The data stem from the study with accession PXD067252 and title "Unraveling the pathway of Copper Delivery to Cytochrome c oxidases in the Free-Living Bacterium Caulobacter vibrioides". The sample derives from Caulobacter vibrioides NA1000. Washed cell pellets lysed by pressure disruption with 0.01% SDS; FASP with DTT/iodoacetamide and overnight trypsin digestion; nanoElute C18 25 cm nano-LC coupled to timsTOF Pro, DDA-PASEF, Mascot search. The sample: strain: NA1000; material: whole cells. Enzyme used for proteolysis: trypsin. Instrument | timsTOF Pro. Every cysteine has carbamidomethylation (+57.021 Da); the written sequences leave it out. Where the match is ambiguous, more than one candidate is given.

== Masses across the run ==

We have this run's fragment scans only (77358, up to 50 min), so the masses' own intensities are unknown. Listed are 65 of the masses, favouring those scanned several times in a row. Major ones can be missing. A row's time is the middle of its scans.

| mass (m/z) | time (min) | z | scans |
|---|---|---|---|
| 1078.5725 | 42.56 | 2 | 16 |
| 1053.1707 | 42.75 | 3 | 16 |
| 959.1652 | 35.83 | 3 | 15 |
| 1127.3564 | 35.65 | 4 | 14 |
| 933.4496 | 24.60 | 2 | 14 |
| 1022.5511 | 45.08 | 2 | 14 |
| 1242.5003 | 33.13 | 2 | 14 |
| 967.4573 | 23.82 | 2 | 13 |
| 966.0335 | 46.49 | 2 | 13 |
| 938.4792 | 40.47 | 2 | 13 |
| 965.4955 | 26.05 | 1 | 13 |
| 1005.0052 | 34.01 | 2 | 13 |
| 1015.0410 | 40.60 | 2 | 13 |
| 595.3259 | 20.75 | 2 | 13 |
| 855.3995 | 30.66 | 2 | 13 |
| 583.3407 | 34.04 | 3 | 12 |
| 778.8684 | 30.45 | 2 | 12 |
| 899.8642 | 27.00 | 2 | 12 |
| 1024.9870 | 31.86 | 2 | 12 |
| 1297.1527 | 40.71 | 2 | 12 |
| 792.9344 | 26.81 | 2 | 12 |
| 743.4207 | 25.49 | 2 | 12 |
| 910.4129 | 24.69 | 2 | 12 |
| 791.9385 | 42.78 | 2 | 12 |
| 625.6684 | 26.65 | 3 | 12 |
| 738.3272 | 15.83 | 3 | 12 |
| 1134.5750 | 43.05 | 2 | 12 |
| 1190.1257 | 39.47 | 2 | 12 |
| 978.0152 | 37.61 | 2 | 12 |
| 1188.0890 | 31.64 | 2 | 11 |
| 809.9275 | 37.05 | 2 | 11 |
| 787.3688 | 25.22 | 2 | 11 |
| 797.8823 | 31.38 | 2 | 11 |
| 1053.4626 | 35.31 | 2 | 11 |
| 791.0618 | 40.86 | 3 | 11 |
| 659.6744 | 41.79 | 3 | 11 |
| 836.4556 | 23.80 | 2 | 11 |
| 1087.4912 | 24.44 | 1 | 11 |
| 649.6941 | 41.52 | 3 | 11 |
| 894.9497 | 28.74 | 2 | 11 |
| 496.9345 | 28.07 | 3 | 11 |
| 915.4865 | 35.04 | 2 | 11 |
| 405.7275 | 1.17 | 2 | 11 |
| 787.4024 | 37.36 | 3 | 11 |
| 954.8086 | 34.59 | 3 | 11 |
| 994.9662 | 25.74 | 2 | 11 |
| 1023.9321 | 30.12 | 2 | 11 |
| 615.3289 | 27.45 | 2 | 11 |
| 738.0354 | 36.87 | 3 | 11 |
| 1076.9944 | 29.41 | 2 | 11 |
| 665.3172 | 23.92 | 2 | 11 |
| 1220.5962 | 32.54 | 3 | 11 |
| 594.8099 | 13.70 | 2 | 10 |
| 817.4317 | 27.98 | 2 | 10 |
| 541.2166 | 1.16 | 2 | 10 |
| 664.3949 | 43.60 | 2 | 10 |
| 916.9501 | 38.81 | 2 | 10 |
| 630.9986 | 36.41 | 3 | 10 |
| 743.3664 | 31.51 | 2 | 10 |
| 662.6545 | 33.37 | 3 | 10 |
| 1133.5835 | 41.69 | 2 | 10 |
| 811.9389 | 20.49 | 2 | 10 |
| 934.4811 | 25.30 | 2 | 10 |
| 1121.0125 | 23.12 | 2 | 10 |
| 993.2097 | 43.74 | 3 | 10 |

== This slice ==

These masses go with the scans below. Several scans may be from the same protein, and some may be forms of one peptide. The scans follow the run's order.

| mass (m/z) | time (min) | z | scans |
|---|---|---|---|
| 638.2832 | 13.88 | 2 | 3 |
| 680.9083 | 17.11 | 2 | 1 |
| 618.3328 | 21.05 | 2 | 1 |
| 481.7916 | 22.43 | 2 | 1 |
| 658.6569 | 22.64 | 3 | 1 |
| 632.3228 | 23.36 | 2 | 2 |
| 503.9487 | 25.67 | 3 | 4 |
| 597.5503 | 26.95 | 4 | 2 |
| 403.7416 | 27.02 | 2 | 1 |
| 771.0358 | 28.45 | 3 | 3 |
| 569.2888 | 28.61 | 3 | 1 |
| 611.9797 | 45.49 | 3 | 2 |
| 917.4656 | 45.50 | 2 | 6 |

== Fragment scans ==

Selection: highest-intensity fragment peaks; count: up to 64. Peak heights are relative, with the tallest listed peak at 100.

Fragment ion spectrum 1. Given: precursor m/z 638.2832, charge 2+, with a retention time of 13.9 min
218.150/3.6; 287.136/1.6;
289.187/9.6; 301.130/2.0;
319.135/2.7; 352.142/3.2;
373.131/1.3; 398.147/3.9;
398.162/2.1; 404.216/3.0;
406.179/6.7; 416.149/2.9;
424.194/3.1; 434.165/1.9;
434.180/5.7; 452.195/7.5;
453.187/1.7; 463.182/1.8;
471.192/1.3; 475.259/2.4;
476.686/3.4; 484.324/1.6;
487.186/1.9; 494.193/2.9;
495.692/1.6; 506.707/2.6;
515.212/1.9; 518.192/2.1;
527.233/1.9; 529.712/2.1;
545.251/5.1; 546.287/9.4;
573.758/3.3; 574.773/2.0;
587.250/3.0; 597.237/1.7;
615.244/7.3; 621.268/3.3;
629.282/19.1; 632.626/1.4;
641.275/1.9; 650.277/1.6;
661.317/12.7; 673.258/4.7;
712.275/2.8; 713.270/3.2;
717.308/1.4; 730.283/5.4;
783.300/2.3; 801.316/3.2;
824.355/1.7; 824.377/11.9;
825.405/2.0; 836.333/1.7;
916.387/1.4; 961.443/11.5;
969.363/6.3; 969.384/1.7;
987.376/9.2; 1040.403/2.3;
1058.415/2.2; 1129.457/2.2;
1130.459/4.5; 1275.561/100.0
Sequence: EGGAHYDAADAAK (confident, 99%)
Protein: Carboxymethylenebutenolidase (CCNA_03874, A0A0H3CEA0)
Ions assigned:
mz,ion
218.150,y(2)
289.187,y(3)
404.216,y(4)
475.259,y(5)
546.287,y(6)
661.317,y(7)
824.377,y(8)
961.443,y(9)
545.251,y(11)++
573.758,y(12)++
452.195,b(5)
615.244,b(6)
730.283,b(7)
801.316,b(8)
987.376,b(10)
494.193,b(10)++
1058.415,b(11)
529.712,b(11)++
1129.457,b(12)
434.180,b(5)-H2O
597.237,b(6)-H2O
712.275,b(7)-H2O
783.300,b(8)-H2O
969.363,b(10)-H2O
1040.403,b(11)-H2O
424.194,a(5)
629.282,p-H2O++
1275.561,p
301.130,HY internal

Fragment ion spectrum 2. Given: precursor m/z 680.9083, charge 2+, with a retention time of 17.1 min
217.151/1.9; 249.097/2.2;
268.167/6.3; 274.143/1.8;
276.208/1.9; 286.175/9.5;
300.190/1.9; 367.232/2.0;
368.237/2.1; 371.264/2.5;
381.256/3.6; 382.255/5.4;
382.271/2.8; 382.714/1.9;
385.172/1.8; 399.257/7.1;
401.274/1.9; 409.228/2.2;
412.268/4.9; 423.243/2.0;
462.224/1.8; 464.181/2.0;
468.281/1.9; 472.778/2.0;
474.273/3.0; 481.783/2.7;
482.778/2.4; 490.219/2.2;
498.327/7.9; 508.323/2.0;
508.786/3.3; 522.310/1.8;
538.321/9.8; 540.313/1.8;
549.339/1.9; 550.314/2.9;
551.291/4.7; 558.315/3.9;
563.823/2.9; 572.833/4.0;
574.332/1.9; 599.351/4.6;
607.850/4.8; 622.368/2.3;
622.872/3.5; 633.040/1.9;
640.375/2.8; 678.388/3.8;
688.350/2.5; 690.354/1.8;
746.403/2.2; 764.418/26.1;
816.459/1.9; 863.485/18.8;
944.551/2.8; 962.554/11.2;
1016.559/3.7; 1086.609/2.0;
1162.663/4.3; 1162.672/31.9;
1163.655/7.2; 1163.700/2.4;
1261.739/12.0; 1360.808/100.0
Sequence: VVSIVVSHQHKK (confident, 99%)
Protein: Methionine adenosyltransferase (metK, A0A0H3C5U2)
Ions assigned:
mz,ion
412.268,y(3)
764.418,y(6)
382.714,y(6)++
863.485,y(7)
962.554,y(8)
481.783,y(8)++
538.321,y(9)++
1162.672,y(10)
1261.739,y(11)
286.175,b(3)
399.257,b(4)
498.327,b(5)
1086.609,b(10)
607.850,b(11)++
746.403,y(6)-H2O
423.243,y(7)-H2O++
944.551,y(8)-H2O
472.778,y(8)-H2O++
572.833,y(10)-H2O++
622.368,y(11)-H2O++
268.167,b(3)-H2O
381.256,b(4)-H2O
599.351,b(11)-NH3++
371.264,a(4)
1360.808,p
300.190,VSI internal
490.219,SHQH internal
622.872,y(11)-H2O++ 13C

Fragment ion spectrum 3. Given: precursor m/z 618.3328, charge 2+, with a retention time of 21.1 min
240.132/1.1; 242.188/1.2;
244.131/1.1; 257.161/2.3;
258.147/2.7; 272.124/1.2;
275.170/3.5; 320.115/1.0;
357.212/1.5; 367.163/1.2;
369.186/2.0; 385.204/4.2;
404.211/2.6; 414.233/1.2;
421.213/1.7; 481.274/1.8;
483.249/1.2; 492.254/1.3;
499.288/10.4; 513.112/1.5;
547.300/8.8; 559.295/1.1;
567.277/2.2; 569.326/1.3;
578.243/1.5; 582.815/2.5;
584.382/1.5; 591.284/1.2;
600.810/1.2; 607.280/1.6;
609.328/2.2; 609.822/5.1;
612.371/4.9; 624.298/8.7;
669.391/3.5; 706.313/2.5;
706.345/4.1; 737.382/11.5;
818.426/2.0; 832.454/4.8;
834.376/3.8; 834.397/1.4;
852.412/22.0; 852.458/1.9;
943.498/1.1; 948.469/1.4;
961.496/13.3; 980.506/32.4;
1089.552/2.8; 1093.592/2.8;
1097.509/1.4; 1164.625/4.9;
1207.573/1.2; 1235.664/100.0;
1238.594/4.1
Sequence: AAIKDIGYEQK (confident, 99%)
Protein: Methionine adenosyltransferase (metK, A0A0H3C5U2)
Ions assigned:
mz,ion
275.170,y(2)
404.211,y(3)
567.277,y(4)
624.298,y(5)
737.382,y(6)
852.412,y(7)
980.506,y(8)
1093.592,y(9)
547.300,y(9)++
1164.625,y(10)
582.815,y(10)++
499.288,b(5)
612.371,b(6)
669.391,b(7)
832.454,b(8)
961.496,b(9)
1089.552,b(10)
257.161,y(2)-H2O
258.147,y(2)-NH3
607.280,y(5)-NH3
834.397,y(7)-H2O
481.274,b(5)-H2O
943.498,b(9)-H2O
609.328,p-H2O++
609.822,p-NH3++
1235.664,p
242.188,IK internal
244.131,KD internal
357.212,IKD internal
414.233,KDIG internal

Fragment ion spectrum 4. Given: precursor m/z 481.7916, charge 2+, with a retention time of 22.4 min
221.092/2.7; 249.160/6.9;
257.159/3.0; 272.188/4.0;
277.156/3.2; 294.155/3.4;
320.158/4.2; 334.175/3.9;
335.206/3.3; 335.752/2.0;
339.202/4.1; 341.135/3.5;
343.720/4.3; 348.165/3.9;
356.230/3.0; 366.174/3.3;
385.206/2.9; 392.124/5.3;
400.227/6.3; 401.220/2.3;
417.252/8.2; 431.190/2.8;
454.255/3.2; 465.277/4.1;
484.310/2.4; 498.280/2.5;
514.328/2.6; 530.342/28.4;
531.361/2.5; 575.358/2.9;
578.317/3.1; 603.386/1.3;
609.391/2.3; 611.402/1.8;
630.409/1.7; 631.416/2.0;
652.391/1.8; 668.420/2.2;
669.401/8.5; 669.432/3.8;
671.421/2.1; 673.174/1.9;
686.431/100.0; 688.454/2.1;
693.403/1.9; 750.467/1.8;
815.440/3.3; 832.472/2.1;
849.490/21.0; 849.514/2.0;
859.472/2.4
Sequence: LYGVLNKR (confident, 99%)
Protein: Glutathione S-transferase (CCNA_02516, A0A0H3CAQ4)
Ions assigned:
mz,ion
417.252,y(3)
530.342,y(4)
686.431,y(6)
343.720,y(6)++
849.490,y(7)
277.156,b(2)
334.175,b(3)
400.227,y(3)-NH3
257.159,y(4)-NH3++
669.401,y(6)-NH3
335.206,y(6)-NH3++
832.472,y(7)-NH3
249.160,a(2)
221.092,YG internal
320.158,YGV internal
356.230,LNK internal

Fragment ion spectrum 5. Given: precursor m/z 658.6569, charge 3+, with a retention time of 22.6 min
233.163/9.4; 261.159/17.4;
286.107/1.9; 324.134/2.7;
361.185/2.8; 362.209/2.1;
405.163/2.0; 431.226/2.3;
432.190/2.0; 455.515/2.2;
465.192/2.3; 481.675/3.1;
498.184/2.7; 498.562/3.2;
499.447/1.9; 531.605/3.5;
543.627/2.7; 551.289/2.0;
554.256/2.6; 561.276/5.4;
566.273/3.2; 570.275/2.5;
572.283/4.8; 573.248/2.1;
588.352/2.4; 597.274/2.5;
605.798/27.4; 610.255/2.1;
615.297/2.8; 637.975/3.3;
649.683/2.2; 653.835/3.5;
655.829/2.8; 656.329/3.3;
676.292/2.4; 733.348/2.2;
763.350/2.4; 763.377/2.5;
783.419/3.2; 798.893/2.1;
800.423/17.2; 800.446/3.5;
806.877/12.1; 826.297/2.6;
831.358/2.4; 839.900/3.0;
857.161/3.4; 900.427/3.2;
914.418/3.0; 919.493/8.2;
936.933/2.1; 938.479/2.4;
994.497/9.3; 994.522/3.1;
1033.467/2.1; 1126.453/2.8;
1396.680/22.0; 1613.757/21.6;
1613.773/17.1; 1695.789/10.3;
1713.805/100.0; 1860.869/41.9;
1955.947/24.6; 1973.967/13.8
Sequence: IFTSESVSEGHPDKVADR (confident, 99%)
Protein: Methionine adenosyltransferase (metK, A0A0H3C5U2)
Ions assigned:
mz,ion
361.185,y(3)
588.352,y(5)
800.423,y(7)
994.497,y(9)
605.798,y(11)++
1396.680,y(13)
763.377,y(14)++
806.877,y(15)++
1713.805,y(16)
1860.869,y(17)
261.159,b(2)
362.209,b(3)
1613.773,b(15)
900.427,b(17)++
597.274,y(11)-NH3++
1695.789,y(16)-H2O
431.226,b(4)-H2O
798.893,b(15)-NH3++
233.163,a(2)
1973.967,p
405.163,TSES internal

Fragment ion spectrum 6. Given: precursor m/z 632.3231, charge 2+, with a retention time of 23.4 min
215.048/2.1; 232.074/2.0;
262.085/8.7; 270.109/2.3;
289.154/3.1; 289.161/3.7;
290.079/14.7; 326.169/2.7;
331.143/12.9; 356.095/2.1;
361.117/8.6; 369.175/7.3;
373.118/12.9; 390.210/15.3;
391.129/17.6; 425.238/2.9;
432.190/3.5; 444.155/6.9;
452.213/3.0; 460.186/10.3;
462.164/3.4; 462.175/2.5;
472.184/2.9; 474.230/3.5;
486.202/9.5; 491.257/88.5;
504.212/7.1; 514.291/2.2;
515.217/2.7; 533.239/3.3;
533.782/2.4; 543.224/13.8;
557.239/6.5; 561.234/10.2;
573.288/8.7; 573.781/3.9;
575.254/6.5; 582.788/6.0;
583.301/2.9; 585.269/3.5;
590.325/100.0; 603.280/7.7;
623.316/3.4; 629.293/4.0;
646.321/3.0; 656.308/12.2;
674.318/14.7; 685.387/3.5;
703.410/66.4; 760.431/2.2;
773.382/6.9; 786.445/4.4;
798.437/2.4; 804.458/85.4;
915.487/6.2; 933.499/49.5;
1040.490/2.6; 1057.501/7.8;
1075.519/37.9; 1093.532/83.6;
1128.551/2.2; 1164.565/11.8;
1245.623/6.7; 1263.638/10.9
Sequence: VACETLVTTNR (confident, 99%)
Protein: Methionine adenosyltransferase (metK, A0A0H3C5U2)
Ions assigned:
mz,ion
289.161,y(2)
390.210,y(3)
491.257,y(4)
590.325,y(5)
703.410,y(6)
804.458,y(7)
933.499,y(8)
1093.532,y(9)
1164.565,y(10)
582.788,y(10)++
331.143,b(3)
460.186,b(4)
561.234,b(5)
674.318,b(6)
773.382,b(7)
474.230,y(4)-NH3
786.445,y(7)-H2O
915.487,y(8)-H2O
1075.519,y(9)-H2O
573.781,y(10)-H2O++
543.224,b(5)-H2O
656.308,b(6)-H2O
432.190,a(4)
533.239,a(5)
646.321,a(6)
623.316,p-H2O++
1263.638,p
232.074,AC internal
262.085,CE-CO internal
290.079,CE internal
361.117,ACE internal
373.118,CET-H2O internal
391.129,CET internal
462.164,ACET internal
504.212,CETL internal

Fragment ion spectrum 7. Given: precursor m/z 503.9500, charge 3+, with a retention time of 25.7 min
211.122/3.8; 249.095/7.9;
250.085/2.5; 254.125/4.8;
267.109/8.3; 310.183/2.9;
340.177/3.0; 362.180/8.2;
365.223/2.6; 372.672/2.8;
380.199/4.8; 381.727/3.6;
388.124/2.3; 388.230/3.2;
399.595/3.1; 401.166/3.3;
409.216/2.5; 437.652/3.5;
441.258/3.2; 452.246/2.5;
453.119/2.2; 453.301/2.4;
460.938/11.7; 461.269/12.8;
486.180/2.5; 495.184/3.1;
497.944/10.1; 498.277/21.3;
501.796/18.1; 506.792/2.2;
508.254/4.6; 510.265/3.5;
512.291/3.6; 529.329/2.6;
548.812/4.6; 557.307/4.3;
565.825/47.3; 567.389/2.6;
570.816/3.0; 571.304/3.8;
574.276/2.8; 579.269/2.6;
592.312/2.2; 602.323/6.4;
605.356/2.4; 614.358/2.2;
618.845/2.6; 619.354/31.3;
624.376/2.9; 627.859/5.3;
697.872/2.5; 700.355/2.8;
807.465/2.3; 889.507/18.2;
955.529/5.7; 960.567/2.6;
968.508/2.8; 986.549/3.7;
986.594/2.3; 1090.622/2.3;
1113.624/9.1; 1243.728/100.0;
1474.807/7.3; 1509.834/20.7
Sequence: EHLQLNRPIYAR (confident, 99%)
Protein: Methionine adenosyltransferase (metK, A0A0H3C5U2)
Ions assigned:
mz,ion
409.216,y(3)
619.354,y(5)
310.183,y(5)++
388.230,y(6)++
889.507,y(7)
501.796,y(8)++
565.825,y(9)++
1243.728,y(10)
460.938,y(11)+++
267.109,b(2)
380.199,b(3)
508.254,b(4)
602.323,y(5)-NH3
1113.624,y(9)-NH3
557.307,y(9)-NH3++
249.095,b(2)-H2O
362.180,b(3)-H2O
497.944,p-H2O+++
498.277,p-NH3+++
1509.834,p
512.291,QLNR internal
461.269,y(11)+++ 13C

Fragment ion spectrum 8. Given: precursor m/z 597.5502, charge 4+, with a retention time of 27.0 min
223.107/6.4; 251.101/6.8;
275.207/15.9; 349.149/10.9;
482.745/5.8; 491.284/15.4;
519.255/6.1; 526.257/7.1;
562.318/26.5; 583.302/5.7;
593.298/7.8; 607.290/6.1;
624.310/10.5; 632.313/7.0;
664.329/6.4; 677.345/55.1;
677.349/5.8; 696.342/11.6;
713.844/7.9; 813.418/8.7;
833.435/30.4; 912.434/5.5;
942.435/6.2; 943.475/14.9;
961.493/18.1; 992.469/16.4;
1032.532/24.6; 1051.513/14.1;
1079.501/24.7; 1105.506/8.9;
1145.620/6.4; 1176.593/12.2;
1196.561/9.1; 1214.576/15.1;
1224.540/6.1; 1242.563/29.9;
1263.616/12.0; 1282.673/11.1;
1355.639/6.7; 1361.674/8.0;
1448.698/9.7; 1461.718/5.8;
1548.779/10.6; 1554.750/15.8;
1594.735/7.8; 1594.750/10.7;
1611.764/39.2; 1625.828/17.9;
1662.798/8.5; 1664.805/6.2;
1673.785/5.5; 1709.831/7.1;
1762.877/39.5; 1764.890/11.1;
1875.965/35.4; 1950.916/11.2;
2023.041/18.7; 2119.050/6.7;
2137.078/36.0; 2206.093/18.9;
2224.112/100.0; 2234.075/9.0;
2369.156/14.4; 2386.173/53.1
Sequence: YSNFLHGQSAHIAQGVDATDKK (confident, 99%)
Protein: Methionine adenosyltransferase (metK, A0A0H3C5U2)
Ions assigned:
mz,ion
275.207,y(2)
491.284,y(4)
562.318,y(5)
677.345,y(6)
833.435,y(8)
961.493,y(9)
1032.532,y(10)
1145.620,y(11)
1282.673,y(12)
1625.828,y(16)
813.418,y(16)++
1762.877,y(17)
1875.965,y(18)
2023.041,y(19)
2137.078,y(20)
2224.112,y(21)
251.101,b(2)
1105.506,b(10)
1242.563,b(11)
1355.639,b(12)
713.844,b(13)++
1554.750,b(14)
1611.764,b(15)
943.475,y(9)-H2O
2119.050,y(20)-H2O
2206.093,y(21)-H2O
607.290,b(5)-H2O
1594.735,b(15)-NH3
223.107,a(2)
1214.576,a(11)
593.298,p-NH3++++
349.149,SNF internal

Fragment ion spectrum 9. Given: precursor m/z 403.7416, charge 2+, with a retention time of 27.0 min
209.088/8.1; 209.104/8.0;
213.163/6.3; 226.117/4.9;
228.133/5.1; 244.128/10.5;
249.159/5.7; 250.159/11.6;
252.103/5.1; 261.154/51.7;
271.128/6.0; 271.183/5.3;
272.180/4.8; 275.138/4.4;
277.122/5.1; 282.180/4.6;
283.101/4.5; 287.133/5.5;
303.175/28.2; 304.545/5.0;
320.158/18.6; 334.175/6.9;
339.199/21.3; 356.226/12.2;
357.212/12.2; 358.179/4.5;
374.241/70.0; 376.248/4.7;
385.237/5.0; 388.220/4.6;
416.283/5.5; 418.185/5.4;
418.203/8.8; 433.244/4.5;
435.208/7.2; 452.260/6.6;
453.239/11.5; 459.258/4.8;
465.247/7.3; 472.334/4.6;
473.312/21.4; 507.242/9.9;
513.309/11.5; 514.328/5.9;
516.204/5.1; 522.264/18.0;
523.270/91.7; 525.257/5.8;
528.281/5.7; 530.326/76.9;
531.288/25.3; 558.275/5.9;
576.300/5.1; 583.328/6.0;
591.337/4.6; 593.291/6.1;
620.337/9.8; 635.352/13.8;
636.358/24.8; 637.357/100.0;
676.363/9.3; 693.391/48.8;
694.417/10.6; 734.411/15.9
Compared with scan 4, the neutral mass is about 156.10 Da lighter. The peaks in common include scan 4's b(3). Shifted by that mass: scan 4's y(3) to 261.154 (y(2) here), y(4) to 374.241 (y(3) here), y(6) to 530.326 (y(5) here), y(7) to 693.391 (y(6) here).
Sequence: LYGVLNK (confident, 99%)
Protein: Glutathione S-transferase (CCNA_02516, A0A0H3CAQ4)
Ions assigned:
mz,ion
261.154,y(2)
374.241,y(3)
473.312,y(4)
530.326,y(5)
693.391,y(6)
334.175,b(3)
433.244,b(4)
244.128,y(2)-NH3
356.226,y(3)-H2O
357.212,y(3)-NH3
513.309,y(5)-NH3
676.363,y(6)-NH3
249.159,a(2)
320.158,YGV internal

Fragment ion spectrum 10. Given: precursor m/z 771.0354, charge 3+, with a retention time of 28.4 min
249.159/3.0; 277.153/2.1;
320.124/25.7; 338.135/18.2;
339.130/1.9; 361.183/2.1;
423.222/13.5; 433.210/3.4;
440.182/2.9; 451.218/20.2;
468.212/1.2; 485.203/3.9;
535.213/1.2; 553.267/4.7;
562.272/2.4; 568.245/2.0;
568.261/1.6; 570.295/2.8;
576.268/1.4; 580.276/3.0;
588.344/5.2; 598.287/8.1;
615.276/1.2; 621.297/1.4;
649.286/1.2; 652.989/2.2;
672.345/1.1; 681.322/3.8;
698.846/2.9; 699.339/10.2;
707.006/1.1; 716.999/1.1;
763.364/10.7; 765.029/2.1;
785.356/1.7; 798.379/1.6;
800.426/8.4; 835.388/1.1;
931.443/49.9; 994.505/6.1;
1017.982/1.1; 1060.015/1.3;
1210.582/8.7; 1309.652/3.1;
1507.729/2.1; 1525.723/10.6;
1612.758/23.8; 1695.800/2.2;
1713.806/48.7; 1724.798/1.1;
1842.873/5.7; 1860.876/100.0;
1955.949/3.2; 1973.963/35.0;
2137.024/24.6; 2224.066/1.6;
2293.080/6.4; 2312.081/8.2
Against scan 5, this peptide measures about 337.14 Da heavier. Recurring here: scan 5's y(3), y(5), y(7), y(9), y(14)++, y(16) and y(17). Moved by the same mass: that scan's b(2) to 598.287 (b(5) here), b(3) to 699.339 (b(6) here).
Sequence: SSYIFTSESVSEGHPDKVADR (confident, 99%)
Protein: Methionine adenosyltransferase (metK, A0A0H3C5U2)
Ions assigned:
mz,ion
361.183,y(3)
588.344,y(5)
800.426,y(7)
994.505,y(9)
562.272,y(10)++
1210.582,y(11)
1309.652,y(12)
698.846,y(13)++
1525.723,y(14)
763.364,y(14)++
1612.758,y(15)
1713.806,y(16)
1860.876,y(17)
1973.963,y(18)
2137.024,y(19)
2224.066,y(20)
338.135,b(3)
451.218,b(4)
598.287,b(5)
699.339,b(6)
553.267,y(10)-H2O++
1507.729,y(14)-H2O
1695.800,y(16)-H2O
1842.873,y(17)-H2O
1955.949,y(18)-H2O
1060.015,y(19)-H2O++
320.124,b(3)-H2O
433.210,b(4)-H2O
580.276,b(5)-H2O
681.322,b(6)-H2O
423.222,a(4)
570.295,a(5)
765.029,p-H2O+++
249.159,YI-CO internal
277.153,YI internal

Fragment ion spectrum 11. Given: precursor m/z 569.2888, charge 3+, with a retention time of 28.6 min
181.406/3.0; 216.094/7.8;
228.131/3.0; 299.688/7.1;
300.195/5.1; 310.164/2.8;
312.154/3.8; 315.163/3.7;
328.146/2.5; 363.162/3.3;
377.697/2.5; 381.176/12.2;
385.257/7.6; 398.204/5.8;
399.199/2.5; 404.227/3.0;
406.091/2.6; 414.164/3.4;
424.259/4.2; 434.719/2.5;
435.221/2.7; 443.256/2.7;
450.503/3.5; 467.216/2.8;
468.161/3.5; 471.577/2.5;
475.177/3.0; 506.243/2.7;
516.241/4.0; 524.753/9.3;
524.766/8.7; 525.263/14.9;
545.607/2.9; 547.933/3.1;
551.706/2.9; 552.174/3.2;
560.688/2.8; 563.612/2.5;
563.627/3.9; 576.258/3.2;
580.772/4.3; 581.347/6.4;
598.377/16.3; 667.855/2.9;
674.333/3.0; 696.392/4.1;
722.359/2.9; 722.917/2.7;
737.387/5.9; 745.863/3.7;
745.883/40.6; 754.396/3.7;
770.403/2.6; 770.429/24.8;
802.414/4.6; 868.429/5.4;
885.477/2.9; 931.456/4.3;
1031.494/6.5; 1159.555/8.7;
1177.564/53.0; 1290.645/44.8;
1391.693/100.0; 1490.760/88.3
Sequence: SQVTLEYDGN(deam)GRPLR (confident, 99%)
Protein: Methionine adenosyltransferase (metK, A0A0H3C5U2)
Ions assigned:
mz,ion
385.257,y(3)
598.377,y(5)
299.688,y(5)++
770.429,y(7)
524.766,y(9)++
1177.564,y(10)
1290.645,y(11)
1391.693,y(12)
1490.760,y(13)
745.883,y(13)++
216.094,b(2)
315.163,b(3)
581.347,y(5)-NH3
696.392,y(6)-NH3
868.429,y(8)-NH3
434.719,y(8)-NH3++
1031.494,y(9)-NH3
516.241,y(9)-NH3++
1159.555,y(10)-H2O
580.772,y(10)-NH3++
398.204,b(4)-H2O
563.612,p-NH3+++
435.221,y(8)-NH3++ 13C

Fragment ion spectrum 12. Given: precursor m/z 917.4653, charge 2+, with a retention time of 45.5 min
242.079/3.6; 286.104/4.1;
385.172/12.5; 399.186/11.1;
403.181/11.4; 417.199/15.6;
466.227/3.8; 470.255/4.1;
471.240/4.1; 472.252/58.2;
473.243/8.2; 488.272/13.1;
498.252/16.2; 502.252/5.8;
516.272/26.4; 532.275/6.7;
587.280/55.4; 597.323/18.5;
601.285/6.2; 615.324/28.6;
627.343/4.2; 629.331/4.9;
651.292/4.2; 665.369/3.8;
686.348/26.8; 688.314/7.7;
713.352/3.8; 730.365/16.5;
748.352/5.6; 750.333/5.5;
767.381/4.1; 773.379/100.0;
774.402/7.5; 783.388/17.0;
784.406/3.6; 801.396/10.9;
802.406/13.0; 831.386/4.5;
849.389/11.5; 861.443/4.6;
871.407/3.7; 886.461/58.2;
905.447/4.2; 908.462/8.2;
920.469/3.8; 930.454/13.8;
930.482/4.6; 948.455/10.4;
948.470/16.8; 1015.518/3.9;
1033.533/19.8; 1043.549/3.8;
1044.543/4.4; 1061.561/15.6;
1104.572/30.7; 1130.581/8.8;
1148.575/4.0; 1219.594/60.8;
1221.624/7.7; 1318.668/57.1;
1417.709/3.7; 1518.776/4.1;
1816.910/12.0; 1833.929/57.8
Sequence: ISDTVVDAFLSVDPEAR (confident, 99%)
Protein: Methionine adenosyltransferase (metK, A0A0H3C5U2)
Ions assigned:
mz,ion
472.252,y(4)
587.280,y(5)
686.348,y(6)
773.379,y(7)
886.461,y(8)
1033.533,y(9)
1104.572,y(10)
1219.594,y(11)
1318.668,y(12)
1518.776,y(14)
417.199,b(4)
516.272,b(5)
730.365,b(7)
801.396,b(8)
948.470,b(9)
1061.561,b(10)
1148.575,b(11)
1015.518,y(9)-H2O
399.186,b(4)-H2O
498.252,b(5)-H2O
597.323,b(6)-H2O
783.388,b(8)-H2O
930.454,b(9)-H2O
1043.549,b(10)-H2O
1130.581,b(11)-H2O
488.272,a(5)
920.469,a(9)
908.462,p-H2O++
1833.929,p
403.181,SDTV internal

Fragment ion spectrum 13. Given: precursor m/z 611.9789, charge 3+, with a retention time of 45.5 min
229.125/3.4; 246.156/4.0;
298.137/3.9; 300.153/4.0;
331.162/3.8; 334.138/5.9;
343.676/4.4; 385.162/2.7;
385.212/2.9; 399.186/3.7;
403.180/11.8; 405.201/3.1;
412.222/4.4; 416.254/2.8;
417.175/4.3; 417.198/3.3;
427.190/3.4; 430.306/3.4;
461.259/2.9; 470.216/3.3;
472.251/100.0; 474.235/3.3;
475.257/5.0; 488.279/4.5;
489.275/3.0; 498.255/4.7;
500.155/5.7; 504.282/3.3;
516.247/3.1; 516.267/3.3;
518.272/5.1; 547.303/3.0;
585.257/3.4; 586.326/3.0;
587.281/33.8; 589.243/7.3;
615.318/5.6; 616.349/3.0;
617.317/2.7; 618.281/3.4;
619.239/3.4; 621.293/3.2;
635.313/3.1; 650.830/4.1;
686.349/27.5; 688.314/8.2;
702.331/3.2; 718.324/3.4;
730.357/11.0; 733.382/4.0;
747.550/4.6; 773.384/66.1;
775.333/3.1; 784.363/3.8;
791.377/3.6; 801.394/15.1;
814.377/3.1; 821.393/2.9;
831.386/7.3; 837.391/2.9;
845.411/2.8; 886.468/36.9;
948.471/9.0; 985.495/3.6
Same neutral mass as scan 12, at another charge and at about the same time. The peaks in common include that scan's b(7), b(8), b(9), y(4), y(5), y(6), y(7) and y(8).
Sequence: ISDTVVDAFLSVDPEAR (confident, 99%)
Protein: Methionine adenosyltransferase (metK, A0A0H3C5U2)
Ions assigned:
mz,ion
246.156,y(2)
472.251,y(4)
587.281,y(5)
686.349,y(6)
343.676,y(6)++
773.384,y(7)
886.468,y(8)
417.198,b(4)
516.267,b(5)
730.357,b(7)
801.394,b(8)
948.471,b(9)
650.830,y(12)-H2O++
298.137,b(3)-H2O
399.186,b(4)-H2O
498.255,b(5)-H2O
334.138,DAF internal
403.180,SDTV internal

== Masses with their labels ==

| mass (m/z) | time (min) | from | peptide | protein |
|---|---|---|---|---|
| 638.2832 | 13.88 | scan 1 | EGGAHYDAADAAK | Carboxymethylenebutenolidase (A0A0H3CEA0) |
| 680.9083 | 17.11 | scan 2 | VVSIVVSHQHKK | metK |
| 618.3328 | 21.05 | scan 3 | AAIKDIGYEQK | metK |
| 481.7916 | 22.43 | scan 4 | LYGVLNKR | Glutathione S-transferase (A0A0H3CAQ4) |
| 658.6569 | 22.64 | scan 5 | IFTSESVSEGHPDKVADR | metK |
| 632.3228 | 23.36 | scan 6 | VACETLVTTNR | metK |
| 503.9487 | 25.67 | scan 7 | EHLQLNRPIYAR | metK |
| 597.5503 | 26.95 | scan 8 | YSNFLHGQSAHIAQGVDATDKK | metK |
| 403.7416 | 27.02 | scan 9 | LYGVLNK | Glutathione S-transferase (A0A0H3CAQ4) |
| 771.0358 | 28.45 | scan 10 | SSYIFTSESVSEGHPDKVADR | metK |
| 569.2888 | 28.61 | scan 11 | SQVTLEYDGN(deam)GRPLR | metK |
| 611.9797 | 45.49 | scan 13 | ISDTVVDAFLSVDPEAR | metK |
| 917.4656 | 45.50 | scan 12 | ISDTVVDAFLSVDPEAR | metK |

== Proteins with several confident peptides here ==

- Scans 2, 3, 5, 6, 7, 8, 10, 11, 12 and 13: 9 peptides of Methionine adenosyltransferase (metK, A0A0H3C5U2). These scans cover residues 4-52, 88-98, 107-128, 182-208 and 364-375 of its 407 residues.
- Scans 4 and 9: 2 peptides of Glutathione S-transferase (CCNA_02516, A0A0H3CAQ4). These scans cover residues 148-155 of its 241 residues.